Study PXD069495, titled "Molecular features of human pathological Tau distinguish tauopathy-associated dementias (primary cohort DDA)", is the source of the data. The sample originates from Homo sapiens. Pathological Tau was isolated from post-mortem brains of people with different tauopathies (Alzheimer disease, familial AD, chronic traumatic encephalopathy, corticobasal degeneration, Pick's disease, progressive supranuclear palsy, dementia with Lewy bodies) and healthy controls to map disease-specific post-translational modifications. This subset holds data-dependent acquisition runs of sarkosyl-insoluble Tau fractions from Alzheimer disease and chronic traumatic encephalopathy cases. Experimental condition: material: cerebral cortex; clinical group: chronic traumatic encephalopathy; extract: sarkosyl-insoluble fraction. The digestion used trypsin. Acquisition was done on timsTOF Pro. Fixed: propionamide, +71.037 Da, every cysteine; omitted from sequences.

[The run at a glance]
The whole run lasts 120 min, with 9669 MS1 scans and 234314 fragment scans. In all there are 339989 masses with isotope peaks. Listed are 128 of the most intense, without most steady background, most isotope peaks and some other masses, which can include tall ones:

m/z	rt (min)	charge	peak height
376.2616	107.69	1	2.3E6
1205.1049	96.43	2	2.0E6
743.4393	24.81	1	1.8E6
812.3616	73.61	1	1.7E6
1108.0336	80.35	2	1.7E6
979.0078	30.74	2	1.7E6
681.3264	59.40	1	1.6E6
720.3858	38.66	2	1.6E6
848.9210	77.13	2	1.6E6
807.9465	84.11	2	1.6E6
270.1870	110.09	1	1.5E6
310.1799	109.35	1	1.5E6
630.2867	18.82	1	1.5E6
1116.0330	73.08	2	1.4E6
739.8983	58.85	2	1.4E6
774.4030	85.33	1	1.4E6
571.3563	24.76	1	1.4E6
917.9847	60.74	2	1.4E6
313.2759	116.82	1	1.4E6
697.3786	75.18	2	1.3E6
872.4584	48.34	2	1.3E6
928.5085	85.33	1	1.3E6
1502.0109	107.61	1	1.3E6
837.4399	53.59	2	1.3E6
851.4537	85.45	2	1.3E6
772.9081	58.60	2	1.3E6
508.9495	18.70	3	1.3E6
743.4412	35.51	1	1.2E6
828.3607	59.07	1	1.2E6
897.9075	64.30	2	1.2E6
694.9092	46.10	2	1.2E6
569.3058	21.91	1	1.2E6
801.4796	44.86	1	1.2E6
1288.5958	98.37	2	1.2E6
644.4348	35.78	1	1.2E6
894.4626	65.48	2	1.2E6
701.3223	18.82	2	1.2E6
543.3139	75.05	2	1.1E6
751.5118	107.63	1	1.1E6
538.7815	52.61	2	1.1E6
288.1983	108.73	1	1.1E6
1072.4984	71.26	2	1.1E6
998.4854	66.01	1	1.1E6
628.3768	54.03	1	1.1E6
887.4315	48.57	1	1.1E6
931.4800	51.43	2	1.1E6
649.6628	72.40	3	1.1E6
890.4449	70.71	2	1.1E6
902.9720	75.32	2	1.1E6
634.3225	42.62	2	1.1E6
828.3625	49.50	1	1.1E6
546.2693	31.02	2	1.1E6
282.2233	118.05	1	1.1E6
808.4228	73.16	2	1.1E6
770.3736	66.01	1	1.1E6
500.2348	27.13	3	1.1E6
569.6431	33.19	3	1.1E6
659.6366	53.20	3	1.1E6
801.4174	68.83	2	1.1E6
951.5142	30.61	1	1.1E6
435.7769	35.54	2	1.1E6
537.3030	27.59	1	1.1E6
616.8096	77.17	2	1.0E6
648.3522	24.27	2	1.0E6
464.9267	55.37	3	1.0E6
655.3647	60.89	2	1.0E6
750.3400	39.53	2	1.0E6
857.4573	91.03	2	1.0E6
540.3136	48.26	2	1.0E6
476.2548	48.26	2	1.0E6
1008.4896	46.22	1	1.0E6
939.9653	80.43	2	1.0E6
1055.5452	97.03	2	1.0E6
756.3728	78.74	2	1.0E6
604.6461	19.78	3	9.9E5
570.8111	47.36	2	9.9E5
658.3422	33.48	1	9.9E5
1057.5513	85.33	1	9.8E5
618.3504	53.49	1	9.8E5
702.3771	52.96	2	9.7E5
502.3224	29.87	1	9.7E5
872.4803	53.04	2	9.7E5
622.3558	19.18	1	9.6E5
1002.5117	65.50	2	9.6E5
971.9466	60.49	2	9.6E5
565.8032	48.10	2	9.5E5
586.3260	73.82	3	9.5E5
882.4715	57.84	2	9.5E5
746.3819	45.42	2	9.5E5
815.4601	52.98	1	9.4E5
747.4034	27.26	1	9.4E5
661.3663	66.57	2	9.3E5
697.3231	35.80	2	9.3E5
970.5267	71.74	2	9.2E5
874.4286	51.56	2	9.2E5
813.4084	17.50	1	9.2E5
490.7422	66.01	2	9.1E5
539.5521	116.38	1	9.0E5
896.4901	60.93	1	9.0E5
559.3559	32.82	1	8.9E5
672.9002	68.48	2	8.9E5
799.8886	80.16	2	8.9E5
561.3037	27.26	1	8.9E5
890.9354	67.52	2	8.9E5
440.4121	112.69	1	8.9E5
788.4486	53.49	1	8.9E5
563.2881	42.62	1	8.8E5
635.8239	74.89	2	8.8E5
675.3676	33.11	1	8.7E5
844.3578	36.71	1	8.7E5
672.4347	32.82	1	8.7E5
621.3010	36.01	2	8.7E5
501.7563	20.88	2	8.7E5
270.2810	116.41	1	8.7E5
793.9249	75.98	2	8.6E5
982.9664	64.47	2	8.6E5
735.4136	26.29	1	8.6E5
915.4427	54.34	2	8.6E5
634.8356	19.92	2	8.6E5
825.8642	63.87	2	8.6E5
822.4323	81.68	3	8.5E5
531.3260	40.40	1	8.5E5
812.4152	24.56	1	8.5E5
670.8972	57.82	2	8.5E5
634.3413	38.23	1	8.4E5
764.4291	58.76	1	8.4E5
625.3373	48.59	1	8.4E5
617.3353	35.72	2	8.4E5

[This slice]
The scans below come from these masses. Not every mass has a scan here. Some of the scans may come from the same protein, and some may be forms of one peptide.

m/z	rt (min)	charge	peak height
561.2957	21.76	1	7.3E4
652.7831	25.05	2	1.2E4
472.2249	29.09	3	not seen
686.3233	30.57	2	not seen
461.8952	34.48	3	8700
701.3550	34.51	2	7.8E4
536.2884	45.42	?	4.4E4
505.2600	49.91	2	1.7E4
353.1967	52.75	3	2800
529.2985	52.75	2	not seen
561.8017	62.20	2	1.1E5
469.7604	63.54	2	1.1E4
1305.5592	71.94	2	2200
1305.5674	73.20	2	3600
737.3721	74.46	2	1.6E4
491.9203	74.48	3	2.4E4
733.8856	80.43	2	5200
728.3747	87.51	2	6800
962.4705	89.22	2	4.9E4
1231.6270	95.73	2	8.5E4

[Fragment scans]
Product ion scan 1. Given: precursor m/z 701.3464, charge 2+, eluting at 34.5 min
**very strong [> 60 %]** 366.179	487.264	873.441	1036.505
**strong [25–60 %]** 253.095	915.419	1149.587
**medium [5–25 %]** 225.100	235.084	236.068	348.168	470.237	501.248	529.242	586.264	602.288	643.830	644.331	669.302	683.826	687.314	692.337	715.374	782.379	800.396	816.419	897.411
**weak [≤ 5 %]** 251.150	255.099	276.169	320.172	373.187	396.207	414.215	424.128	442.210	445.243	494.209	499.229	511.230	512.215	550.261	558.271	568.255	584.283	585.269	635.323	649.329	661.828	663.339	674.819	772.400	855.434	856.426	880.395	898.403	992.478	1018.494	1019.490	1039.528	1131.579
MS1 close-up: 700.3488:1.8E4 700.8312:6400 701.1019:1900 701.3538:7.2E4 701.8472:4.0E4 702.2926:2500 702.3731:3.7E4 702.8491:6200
Shortlist:
* DHLYGTLDPNTR (confident, 99%)
Interpreted peaks: 225.100 [a2], 235.084 [b2-H2O], 251.150 [int HL], 253.095 [b2], 276.169 [y2], 348.168 [b3-H2O], 366.179 [b3], 373.187 [y3-NH3], 414.215 [int HLY], 470.237 [y4-NH3], 487.264 [y4], 501.248 [a4], 511.230 [b4-H2O], 529.242 [b4], 558.271 [a5], 568.255 [b5-H2O], 584.283 [y5-H2O], 585.269 [y5-NH3], 586.264 [b5], 602.288 [y5], 635.323 [y11-NH3++], 643.830 [y11++], 644.331 [y11++ isotope], 669.302 [b6-H2O], 687.314 [b6], 692.337 [precursor-H2O++], 715.374 [y6], 772.400 [a7], 782.379 [b7-H2O], 800.396 [b7], 816.419 [y7], 855.434 [y8-H2O], 856.426 [y8-NH3], 873.441 [y8], 897.411 [b8-H2O], 915.419 [b8], 1018.494 [y9-H2O], 1019.490 [y9-NH3], 1036.505 [y9], 1131.579 [y10-H2O], 1149.587 [y10]

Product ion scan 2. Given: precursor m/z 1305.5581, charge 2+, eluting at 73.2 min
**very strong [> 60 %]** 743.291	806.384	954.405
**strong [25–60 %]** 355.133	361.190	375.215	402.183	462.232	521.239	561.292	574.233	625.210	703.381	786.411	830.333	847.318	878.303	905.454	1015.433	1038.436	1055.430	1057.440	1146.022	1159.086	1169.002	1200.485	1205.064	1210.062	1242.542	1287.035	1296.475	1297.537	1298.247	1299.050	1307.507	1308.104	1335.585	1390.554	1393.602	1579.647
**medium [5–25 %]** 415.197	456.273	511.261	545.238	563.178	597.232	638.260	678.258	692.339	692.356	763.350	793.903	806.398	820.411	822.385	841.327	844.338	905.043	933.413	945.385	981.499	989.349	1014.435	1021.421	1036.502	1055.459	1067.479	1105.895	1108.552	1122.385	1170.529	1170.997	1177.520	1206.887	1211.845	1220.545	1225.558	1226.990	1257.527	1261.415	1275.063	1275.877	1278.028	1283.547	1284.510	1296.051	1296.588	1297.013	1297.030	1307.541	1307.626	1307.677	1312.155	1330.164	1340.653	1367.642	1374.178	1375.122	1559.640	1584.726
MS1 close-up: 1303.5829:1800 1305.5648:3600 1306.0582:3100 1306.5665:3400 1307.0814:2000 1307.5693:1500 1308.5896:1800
Shortlist:
* VCQEM(+15.99)YLTYGDGEEVGGMWVEK (confident, 99%)
Interpreted peaks: 402.183 [b3], 415.197 [int WVE], 678.258 [b5], 692.339 [y5], 806.384 [y7], 841.327 [b6], 905.454 [y8], 954.405 [b7], 1038.436 [b8-NH3], 1055.459 [b8], 1169.002 [y20++], 1200.485 [b9-H2O], 1220.545 [y11], 1257.527 [b10-H2O], 1297.030 [precursor-NH3++], 1297.537 [precursor-NH3++ isotope], 1335.585 [y12], 1390.554 [b11]

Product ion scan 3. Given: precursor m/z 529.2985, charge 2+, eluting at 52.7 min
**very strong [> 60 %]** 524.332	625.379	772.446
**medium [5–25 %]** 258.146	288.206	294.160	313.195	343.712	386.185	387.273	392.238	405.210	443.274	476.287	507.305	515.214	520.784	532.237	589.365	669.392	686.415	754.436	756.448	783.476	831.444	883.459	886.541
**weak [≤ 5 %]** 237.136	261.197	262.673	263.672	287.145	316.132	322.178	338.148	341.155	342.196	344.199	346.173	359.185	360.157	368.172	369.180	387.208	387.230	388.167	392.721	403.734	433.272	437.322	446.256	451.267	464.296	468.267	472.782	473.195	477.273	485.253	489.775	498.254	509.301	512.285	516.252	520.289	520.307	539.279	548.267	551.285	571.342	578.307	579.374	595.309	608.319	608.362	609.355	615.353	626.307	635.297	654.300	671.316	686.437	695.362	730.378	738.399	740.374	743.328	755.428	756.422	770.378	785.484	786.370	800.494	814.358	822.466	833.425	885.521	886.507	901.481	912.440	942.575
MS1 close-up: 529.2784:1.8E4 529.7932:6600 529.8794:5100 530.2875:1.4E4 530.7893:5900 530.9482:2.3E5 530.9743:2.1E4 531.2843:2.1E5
Shortlist:
* DGLFTHVLR (confident, 99%)
Interpreted peaks: 237.136 [int HV], 258.146 [a3], 262.673 [y4++], 288.206 [y2], 313.195 [y5++], 368.172 [int FTH-H2O], 386.185 [int FTH], 387.273 [y3], 443.274 [y7++], 451.267 [int THVL], 485.253 [int FTHV], 507.305 [y4-NH3], 516.252 [b5-H2O], 520.289 [precursor-H2O++], 520.784 [precursor-NH3++], 524.332 [y4], 608.362 [y5-NH3], 625.379 [y5], 671.316 [b6], 754.436 [y6-H2O], 755.428 [y6-NH3], 770.378 [b7], 772.446 [y6], 883.459 [b8], 885.521 [y7]

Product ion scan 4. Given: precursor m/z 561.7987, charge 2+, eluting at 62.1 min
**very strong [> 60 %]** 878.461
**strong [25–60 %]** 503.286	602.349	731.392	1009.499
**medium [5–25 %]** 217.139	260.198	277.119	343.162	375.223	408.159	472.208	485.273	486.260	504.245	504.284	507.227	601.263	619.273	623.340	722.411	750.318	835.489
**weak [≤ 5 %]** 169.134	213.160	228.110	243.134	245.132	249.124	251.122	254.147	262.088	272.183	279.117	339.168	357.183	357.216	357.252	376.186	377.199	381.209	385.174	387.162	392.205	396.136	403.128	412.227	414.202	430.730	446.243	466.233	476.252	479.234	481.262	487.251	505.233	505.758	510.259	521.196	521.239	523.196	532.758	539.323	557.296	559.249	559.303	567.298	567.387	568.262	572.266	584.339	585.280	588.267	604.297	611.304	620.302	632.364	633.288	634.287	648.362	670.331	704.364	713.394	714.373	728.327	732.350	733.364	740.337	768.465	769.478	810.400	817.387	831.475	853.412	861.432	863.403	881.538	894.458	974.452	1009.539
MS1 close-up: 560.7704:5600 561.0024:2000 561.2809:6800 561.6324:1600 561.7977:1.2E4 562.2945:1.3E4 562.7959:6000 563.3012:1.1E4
Shortlist:
* IMFEVQDLK (confident, 99%)
Interpreted peaks: 217.139 [a2], 245.132 [b2], 249.124 [int FE-CO], 251.122 [int MF-CO], 260.198 [y2], 277.119 [int FE], 279.117 [int MF], 343.162 [int VQD], 357.216 [y3-H2O], 375.223 [y3], 376.186 [int FEV], 392.205 [b3], 408.159 [int MFE], 430.730 [y7-H2O++], 485.273 [y4-H2O], 486.260 [y4-NH3], 503.286 [y4], 504.245 [int FEVQ], 507.227 [int MFEV], 521.239 [b4], 584.339 [y5-H2O], 602.349 [y5], 620.302 [b5], 713.394 [y6-H2O], 714.373 [y6-NH3], 731.392 [y6], 861.432 [y7-NH3], 863.403 [b7], 878.461 [y7], 1009.499 [y8]
Probably co-isolated: LEISNPIPIK, charge 2, m/z 562.34; its peaks: 243.134 [b2], 357.252 [y3], 557.296 [b5], 567.387 [y5], 768.465 [y7]

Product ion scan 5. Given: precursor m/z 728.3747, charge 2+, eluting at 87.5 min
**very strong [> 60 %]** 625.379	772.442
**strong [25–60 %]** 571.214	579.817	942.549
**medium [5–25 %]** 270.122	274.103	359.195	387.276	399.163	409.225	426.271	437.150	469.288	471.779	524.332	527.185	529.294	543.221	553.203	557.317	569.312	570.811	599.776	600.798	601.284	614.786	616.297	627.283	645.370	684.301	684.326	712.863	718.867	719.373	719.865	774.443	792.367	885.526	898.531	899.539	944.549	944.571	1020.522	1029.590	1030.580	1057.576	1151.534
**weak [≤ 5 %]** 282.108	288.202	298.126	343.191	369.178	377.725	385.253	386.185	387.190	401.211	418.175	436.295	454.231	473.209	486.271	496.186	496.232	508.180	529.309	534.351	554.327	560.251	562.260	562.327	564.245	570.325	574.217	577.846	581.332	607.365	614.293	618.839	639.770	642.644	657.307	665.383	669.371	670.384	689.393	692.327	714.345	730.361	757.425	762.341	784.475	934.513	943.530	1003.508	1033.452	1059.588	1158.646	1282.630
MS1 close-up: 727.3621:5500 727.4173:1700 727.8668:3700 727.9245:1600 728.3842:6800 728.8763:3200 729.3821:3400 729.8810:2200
Relative to scan 3, the neutral mass is about 398.15 Da heavier. Shared peaks include scan 3's y2, y3, y4, y5, y6 and y7.
Shortlist:
* (-18.01)-EWTDGLFTHVLR (leaning, 75%)
Interpreted peaks: 270.122 [a2], 274.103 [int TDG], 288.202 [y2], 377.725 [y6-H2O++], 386.185 [int FTH], 387.190 [int TDGL], 387.276 [y3], 399.163 [b3], 471.779 [y8++], 496.186 [b4-H2O], 524.332 [y4], 529.294 [y9++], 543.221 [a5], 553.203 [b5-H2O], 570.811 [y10-H2O++], 571.214 [b5], 579.817 [y10++], 607.365 [y5-H2O], 625.379 [y5], 684.301 [b6], 719.373 [precursor-H2O++], 719.865 [precursor-NH3++], 772.442 [y6], 885.526 [y7], 942.549 [y8], 1057.576 [y9], 1158.646 [y10]

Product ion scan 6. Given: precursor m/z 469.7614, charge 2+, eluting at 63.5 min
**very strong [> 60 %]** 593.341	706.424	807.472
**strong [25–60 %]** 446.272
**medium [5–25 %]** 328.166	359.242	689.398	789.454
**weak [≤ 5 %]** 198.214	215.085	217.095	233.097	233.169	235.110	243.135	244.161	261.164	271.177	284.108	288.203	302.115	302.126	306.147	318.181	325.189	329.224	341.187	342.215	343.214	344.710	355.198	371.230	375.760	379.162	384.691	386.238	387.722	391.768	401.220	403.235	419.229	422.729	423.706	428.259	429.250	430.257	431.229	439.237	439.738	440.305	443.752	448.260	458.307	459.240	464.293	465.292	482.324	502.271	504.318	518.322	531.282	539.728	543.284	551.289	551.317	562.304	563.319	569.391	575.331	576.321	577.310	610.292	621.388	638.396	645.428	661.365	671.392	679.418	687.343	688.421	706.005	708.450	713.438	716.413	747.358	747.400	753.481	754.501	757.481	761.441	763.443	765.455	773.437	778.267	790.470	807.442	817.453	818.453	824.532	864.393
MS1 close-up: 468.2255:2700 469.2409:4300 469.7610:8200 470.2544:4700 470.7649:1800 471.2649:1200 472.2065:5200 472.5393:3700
Shortlist:
* MTLFSALR (confident, 99%)
Interpreted peaks: 215.085 [b2-H2O], 217.095 [int FS-H2O], 233.097 [b2], 235.110 [int FS], 271.177 [y2-NH3], 288.203 [y2], 306.147 [int FSA], 318.181 [a3], 328.166 [b3-H2O], 342.215 [y3-NH3], 344.710 [y6-H2O++], 359.242 [y3], 419.229 [int LFSA], 428.259 [y4-H2O], 429.250 [y4-NH3], 446.272 [y4], 575.331 [y5-H2O], 593.341 [y5], 688.421 [y6-H2O], 689.398 [y6-NH3], 706.424 [y6], 789.454 [y7-H2O], 807.472 [y7]

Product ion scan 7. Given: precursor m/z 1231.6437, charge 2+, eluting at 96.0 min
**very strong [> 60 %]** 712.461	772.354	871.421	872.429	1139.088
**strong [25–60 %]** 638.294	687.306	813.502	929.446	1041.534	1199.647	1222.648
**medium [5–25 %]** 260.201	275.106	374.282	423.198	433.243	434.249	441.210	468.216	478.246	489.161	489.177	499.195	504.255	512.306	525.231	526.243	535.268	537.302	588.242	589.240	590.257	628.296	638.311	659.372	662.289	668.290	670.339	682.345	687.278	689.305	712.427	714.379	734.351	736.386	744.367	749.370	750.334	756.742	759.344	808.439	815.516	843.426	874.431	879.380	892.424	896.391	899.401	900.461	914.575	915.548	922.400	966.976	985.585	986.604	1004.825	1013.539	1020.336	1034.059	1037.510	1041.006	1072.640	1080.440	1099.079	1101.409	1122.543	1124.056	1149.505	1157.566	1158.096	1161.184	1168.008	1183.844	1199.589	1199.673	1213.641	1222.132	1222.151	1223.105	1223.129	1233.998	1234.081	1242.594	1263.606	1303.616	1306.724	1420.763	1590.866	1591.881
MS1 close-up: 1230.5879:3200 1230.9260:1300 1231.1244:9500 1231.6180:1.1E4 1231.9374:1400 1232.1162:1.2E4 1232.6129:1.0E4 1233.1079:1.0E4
Shortlist:
* ALPDM(+15.99)EVVGLNFSSATTPELLLK as its M+1 isotope (leaning, 75%)
Interpreted peaks: 260.201 [y2], 489.161 [int PDM(+15.99)E], 526.243 [b5-H2O], 687.306 [int PDM(+15.99)EVV], 712.461 [y6], 772.354 [b7], 813.502 [y7], 843.426 [a8], 871.421 [b8], 872.429 [b8 isotope], 985.585 [y9], 1013.539 [a10], 1041.534 [b10], 1072.640 [y10], 1139.088 [y21++], 1222.151 [precursor-H2O++], 1222.648 [precursor-NH3++], 1306.724 [y12], 1420.763 [y13], 1590.866 [y15], 1591.881 [y15 isotope]

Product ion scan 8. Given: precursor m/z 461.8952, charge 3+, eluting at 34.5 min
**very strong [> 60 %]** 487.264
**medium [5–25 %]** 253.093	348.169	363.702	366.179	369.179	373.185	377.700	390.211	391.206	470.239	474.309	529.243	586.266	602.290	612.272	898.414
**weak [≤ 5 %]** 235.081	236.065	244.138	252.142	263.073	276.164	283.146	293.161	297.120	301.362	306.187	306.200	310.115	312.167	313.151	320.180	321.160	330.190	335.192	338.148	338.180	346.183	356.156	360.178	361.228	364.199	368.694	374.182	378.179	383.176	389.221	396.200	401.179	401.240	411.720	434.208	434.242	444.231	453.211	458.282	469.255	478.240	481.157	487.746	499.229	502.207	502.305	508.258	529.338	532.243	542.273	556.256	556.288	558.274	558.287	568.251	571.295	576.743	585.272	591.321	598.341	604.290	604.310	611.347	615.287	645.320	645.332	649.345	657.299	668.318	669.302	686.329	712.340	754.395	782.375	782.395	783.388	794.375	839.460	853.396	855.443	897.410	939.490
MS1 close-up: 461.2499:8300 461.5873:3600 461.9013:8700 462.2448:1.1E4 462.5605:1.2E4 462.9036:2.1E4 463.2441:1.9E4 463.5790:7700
Against scan 1, this peptide measures about 18.01 Da lighter. Shared peaks include that scan's b2, b3, b4, b5, y2, y4 and y5. Moved by the same mass: that scan's b6 to 669.302, b8 to 897.410, y8 to 855.443.
Shortlist:
* DHLYGT(-18.01)LDPNTR (fairly confident, 85%)
Interpreted peaks: 235.081 [b2-H2O], 244.138 [y4++], 253.093 [b2], 276.164 [y2], 313.151 [int PNT], 338.180 [a3], 348.169 [b3-H2O], 366.179 [b3], 369.179 [int GT(-18.01)LD], 373.185 [y3-NH3], 390.211 [y3], 469.255 [y4-H2O], 470.239 [y4-NH3], 487.264 [y4], 529.243 [b4], 568.251 [b5-H2O], 585.272 [y5-NH3], 586.266 [b5], 602.290 [y5], 669.302 [b6], 855.443 [y8], 897.410 [b8]

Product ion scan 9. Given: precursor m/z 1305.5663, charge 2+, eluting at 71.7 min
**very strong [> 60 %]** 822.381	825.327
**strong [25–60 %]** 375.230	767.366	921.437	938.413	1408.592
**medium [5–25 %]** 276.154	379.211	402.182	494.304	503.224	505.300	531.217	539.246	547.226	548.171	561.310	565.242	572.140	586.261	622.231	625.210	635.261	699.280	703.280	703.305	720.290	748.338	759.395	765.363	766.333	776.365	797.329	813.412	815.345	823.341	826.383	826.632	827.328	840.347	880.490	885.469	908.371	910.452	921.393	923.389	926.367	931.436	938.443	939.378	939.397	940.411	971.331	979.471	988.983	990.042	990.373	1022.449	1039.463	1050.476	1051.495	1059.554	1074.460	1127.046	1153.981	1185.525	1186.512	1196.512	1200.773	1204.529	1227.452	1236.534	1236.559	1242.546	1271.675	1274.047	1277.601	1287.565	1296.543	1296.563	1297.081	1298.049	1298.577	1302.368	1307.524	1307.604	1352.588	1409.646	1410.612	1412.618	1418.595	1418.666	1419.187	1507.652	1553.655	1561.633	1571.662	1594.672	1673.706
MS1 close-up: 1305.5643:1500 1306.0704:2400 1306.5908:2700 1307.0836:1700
Shortlist:
* VCQEMYLTYGDGEEVGGM(+15.99)WVEK (confident, 99%)
Interpreted peaks: 276.154 [y2], 375.230 [y3], 402.182 [b3], 503.224 [a4], 531.217 [b4], 561.310 [y4], 748.338 [y6-NH3], 765.363 [y6], 797.329 [a6], 822.381 [y7], 825.327 [b6], 921.393 [b7-NH3], 921.437 [y8], 938.413 [b7], 1022.449 [b8-NH3], 1039.463 [b8], 1050.476 [y9], 1236.559 [y11], 1296.563 [precursor-H2O++], 1408.592 [y13], 1553.655 [y14-H2O], 1571.662 [y14]

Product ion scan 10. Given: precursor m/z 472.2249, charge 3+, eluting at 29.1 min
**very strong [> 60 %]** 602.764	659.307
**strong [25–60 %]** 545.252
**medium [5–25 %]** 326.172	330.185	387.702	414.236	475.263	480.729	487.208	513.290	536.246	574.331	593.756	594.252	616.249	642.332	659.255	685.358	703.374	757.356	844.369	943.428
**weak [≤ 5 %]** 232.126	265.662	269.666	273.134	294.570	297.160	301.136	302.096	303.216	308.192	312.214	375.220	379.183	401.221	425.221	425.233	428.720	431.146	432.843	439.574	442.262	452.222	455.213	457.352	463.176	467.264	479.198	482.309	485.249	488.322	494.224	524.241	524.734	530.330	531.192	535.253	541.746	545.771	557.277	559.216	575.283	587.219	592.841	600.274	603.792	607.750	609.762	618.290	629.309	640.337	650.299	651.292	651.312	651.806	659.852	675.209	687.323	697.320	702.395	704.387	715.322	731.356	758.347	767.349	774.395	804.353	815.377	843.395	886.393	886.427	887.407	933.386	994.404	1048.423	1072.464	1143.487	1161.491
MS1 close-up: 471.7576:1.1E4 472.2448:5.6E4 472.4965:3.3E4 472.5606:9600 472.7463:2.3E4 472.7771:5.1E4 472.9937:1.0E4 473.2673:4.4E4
Shortlist:
* PLDEGEDEAQRR (confident, 99%)
Interpreted peaks: 265.662 [y4++], 302.096 [int DEG], 326.172 [b3], 330.185 [y5++], 379.183 [y6-NH3++], 387.702 [y6++], 452.222 [y7++], 455.213 [b4], 480.729 [y8++], 485.249 [int EAQR], 494.224 [b5-H2O], 513.290 [y4-NH3], 536.246 [y9-H2O++], 545.252 [y9++], 593.756 [y10-H2O++], 594.252 [y10-NH3++], 602.764 [y10++], 642.332 [y5-NH3], 650.299 [y11-H2O++], 659.307 [y11++], 757.356 [y6-NH3], 774.395 [y6], 886.393 [y7-NH3], 943.428 [y8-NH3], 1072.464 [y9-NH3]

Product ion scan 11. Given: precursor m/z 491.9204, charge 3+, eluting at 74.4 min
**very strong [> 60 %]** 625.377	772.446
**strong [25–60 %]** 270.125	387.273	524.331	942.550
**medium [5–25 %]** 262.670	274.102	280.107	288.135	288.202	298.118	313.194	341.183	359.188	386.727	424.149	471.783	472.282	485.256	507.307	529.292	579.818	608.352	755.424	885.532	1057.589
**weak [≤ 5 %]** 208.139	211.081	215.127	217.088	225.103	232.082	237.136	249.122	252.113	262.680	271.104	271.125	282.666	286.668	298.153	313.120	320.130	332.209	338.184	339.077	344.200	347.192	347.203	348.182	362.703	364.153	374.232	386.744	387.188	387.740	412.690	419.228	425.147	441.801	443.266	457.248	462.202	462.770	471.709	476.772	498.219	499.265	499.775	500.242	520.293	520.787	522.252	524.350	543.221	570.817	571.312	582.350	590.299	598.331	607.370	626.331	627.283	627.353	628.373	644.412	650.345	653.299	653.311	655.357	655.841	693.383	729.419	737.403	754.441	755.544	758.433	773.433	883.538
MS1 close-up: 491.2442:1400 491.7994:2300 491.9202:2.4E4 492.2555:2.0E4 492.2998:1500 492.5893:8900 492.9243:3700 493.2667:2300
Compared with scan 3, this peptide measures about 416.16 Da heavier. The peaks in common include that scan's y3, y4, y4++, y5, y5++, y6, y7 and y7++.
Shortlist:
* EWTDGLFTHVLR (confident, 99%)
Interpreted peaks: 237.136 [int HV], 249.122 [int FT], 262.670 [y4++], 274.102 [int TDG], 288.135 [a2], 288.202 [y2], 298.118 [b2-H2O], 313.194 [y5++], 338.184 [int THV], 386.727 [y6++], 387.188 [int TDGL], 387.273 [y3], 419.228 [int GLFT], 443.266 [y7++], 462.770 [y8-H2O++], 471.783 [y8++], 499.265 [int LFTH], 507.307 [y4-NH3], 520.293 [y9-H2O++], 520.787 [y9-NH3++], 524.331 [y4], 529.292 [y9++], 570.817 [y10-H2O++], 571.312 [y10-NH3++], 579.818 [y10++], 607.370 [y5-H2O], 608.352 [y5-NH3], 625.377 [y5], 754.441 [y6-H2O], 755.424 [y6-NH3], 772.446 [y6], 885.532 [y7], 942.550 [y8], 1057.589 [y9]

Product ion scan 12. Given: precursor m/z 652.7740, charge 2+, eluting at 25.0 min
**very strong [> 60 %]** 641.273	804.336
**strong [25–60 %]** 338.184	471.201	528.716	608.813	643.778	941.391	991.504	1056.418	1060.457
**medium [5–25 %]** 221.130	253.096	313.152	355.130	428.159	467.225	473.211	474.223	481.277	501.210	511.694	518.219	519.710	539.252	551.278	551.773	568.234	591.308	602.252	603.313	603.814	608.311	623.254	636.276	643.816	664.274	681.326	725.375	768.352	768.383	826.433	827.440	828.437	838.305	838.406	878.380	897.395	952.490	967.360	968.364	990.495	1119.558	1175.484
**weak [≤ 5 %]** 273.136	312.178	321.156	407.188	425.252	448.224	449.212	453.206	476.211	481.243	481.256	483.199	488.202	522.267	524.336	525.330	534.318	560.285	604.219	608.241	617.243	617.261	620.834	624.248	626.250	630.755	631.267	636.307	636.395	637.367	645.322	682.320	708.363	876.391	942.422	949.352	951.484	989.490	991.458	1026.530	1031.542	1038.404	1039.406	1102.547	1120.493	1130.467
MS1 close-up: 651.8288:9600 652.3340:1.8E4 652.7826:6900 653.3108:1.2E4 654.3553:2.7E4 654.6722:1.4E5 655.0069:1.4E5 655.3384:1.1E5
Shortlist:
* TFDHYCEYR (confident, 99%)
Interpreted peaks: 221.130 [a2], 253.096 [int DH], 321.156 [y2-NH3], 338.184 [y2], 449.212 [y3-H2O], 467.225 [y3], 471.201 [y6++], 483.199 [b4-H2O], 501.210 [b4], 519.710 [y7-H2O++], 528.716 [y7++], 602.252 [y8++], 604.219 [int HYCE], 623.254 [y4-H2O], 624.248 [y4-NH3], 636.276 [a5], 641.273 [y4], 643.778 [precursor-H2O++], 664.274 [b5], 804.336 [y5], 941.391 [y6], 949.352 [b7-H2O], 967.360 [b7], 968.364 [b7 isotope], 1038.404 [y7-H2O], 1039.406 [y7-NH3], 1056.418 [y7]

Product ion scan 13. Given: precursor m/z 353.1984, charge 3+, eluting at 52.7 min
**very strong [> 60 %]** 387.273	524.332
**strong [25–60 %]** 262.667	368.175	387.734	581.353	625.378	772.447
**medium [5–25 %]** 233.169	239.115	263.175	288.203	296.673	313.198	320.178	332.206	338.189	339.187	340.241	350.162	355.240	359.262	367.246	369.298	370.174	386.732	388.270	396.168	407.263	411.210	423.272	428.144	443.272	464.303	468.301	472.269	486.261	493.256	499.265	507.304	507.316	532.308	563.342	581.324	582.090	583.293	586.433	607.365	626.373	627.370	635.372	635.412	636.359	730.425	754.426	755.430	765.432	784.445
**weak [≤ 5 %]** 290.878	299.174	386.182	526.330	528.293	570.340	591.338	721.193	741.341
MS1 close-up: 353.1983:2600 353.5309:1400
The same neutral mass as scan 3, at another charge and at about the same time. The peaks in common include scan 3's y2, y3, y4, y4++, y5, y5++, y6 and y7++.
Shortlist:
* DGLFTHVLR (confident, 99%)
Interpreted peaks: 239.115 [int TH], 262.667 [y4++], 288.203 [y2], 313.198 [y5++], 368.175 [int FTH-H2O], 386.182 [int FTH], 386.732 [y6++], 387.273 [y3], 443.272 [y7++], 499.265 [int LFTH], 507.304 [y4-NH3], 524.332 [y4], 607.365 [y5-H2O], 625.378 [y5], 754.426 [y6-H2O], 755.430 [y6-NH3], 772.447 [y6]

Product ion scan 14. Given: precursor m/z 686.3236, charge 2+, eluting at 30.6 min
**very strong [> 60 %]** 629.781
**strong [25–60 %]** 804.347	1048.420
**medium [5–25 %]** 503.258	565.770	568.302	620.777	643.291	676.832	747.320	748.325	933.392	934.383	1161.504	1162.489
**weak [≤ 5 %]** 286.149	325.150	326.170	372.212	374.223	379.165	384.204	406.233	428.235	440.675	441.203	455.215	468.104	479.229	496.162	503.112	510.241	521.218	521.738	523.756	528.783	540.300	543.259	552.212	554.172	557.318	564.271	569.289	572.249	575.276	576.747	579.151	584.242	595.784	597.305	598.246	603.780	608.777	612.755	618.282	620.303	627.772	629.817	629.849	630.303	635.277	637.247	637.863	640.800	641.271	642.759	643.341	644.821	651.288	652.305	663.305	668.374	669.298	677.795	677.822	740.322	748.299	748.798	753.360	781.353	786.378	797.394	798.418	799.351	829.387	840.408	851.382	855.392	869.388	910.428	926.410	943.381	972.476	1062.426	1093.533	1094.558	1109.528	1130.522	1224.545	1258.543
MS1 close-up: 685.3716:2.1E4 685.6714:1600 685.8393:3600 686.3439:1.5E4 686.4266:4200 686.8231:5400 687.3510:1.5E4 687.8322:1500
Shortlist:
* IPLDEGEDEAQR (confident, 99%)
Interpreted peaks: 286.149 [y2-NH3], 326.170 [int PLD], 455.215 [int PLDE], 503.258 [y4], 540.300 [a5], 568.302 [b5], 572.249 [y10-H2O++], 618.282 [y5], 620.777 [y11-H2O++], 629.781 [y11++], 747.320 [y6], 804.347 [y7], 851.382 [b8-H2O], 869.388 [b8], 933.392 [y8], 1048.420 [y9], 1161.504 [y10], 1258.543 [y11]

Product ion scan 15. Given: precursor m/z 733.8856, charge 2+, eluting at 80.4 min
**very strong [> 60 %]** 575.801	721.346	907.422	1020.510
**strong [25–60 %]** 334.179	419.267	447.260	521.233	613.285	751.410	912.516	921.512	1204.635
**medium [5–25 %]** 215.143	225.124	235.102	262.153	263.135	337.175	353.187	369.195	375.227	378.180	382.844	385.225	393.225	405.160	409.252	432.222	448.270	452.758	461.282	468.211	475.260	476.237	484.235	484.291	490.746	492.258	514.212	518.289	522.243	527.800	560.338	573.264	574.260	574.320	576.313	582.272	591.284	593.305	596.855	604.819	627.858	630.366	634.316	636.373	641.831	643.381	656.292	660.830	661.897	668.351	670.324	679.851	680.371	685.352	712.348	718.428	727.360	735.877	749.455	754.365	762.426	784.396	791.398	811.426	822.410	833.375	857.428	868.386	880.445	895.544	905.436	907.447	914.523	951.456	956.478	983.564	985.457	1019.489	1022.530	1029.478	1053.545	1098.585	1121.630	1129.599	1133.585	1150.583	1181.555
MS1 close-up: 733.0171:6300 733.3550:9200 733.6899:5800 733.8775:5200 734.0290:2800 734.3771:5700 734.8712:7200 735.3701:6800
Shortlist:
* VYAILWSLSGDSR (confident, 99%)
Interpreted peaks: 262.153 [y2], 263.135 [b2], 334.179 [b3], 419.267 [a4], 447.260 [b4], 484.291 [int AILW], 521.233 [y5], 560.338 [b5], 634.316 [y6], 721.346 [y7], 907.422 [y8], 1020.510 [y9], 1133.585 [y10], 1204.635 [y11]

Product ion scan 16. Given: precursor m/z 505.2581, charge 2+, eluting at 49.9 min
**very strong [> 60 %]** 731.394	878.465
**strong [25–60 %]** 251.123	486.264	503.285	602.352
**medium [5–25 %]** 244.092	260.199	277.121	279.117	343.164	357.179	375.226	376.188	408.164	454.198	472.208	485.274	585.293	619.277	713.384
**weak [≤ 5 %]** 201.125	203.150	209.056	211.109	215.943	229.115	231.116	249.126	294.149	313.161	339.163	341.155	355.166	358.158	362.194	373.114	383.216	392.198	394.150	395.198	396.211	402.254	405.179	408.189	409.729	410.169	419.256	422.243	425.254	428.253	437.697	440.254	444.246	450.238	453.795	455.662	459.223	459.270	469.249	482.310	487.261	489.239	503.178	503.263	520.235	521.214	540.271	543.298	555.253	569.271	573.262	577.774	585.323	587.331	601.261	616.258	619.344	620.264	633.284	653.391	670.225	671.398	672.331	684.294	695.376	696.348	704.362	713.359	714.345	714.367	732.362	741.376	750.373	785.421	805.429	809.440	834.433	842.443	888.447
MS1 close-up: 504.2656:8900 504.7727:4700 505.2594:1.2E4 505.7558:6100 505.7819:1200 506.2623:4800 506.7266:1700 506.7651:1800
Relative to scan 4, this peptide measures about 113.08 Da lighter. Shared peaks include that scan's y2, y3, y4, y5, y6 and y7. Moved by the same mass: that scan's b3 to 279.117 (b2 here), b4 to 408.164 (b3 here).
Shortlist:
* MFEVQDLK (confident, 99%)
Interpreted peaks: 244.092 [int QD], 249.126 [int FE-CO], 251.123 [a2], 260.199 [y2], 277.121 [int FE], 279.117 [b2], 343.164 [int VQD], 357.179 [int EVQ], 375.226 [y3], 376.188 [int FEV], 408.164 [b3], 472.208 [int EVQD], 485.274 [y4-H2O], 503.285 [y4], 585.323 [y5-NH3], 602.352 [y5], 713.384 [y6-H2O], 714.367 [y6-NH3], 731.394 [y6], 878.465 [y7]

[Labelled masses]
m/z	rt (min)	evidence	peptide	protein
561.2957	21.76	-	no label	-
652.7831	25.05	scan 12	TFDHYCEYR	DYNC1H1
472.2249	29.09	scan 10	PLDEGEDEAQRR	DYNC1H1
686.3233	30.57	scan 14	IPLDEGEDEAQR	DYNC1H1
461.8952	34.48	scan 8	DHLYGT(-18.01)LDPNTR	DYNC1H1
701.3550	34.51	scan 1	DHLYGTLDPNTR	DYNC1H1
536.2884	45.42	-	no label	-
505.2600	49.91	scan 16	MFEVQDLK	DYNC1H1
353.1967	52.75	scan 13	DGLFTHVLR	DYNC1H1
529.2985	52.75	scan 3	DGLFTHVLR	DYNC1H1
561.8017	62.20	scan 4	IMFEVQDLK	DYNC1H1
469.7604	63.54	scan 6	MTLFSALR	DYNC1H1
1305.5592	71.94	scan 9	VCQEMYLTYGDGEEVGGM(+15.99)WVEK	DYNC1H1
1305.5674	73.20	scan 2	VCQEM(+15.99)YLTYGDGEEVGGMWVEK	DYNC1H1
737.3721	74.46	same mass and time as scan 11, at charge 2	EWTDGLFTHVLR	DYNC1H1
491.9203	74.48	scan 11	EWTDGLFTHVLR	DYNC1H1
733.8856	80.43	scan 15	VYAILWSLSGDSR	DYNC1H1
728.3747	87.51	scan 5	(-18.01)-EWTDGLFTHVLR (uncertain)	DYNC1H1, if the peptide is right
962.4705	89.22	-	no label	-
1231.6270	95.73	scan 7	ALPDM(+15.99)EVVGLNFSSATTPELLLK as its M+1 isotope (uncertain)	DYNC1H1, if the peptide is right

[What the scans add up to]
- Scans 1, 2, 3, 4, 6, 8, 9, 10, 11, 12, 13, 14, 15 and 16: 11 peptides of Cytoplasmic dynein 1 heavy chain 1 (DYNC1H1, Q14204). These scans cover residues 2185-2206, 2262-2285, 2341-2349, 2385-2397, 2495-2507, 2603-2610 and 2634-2642 of its 4646 residues. Scans 5 and 7 may belong here too.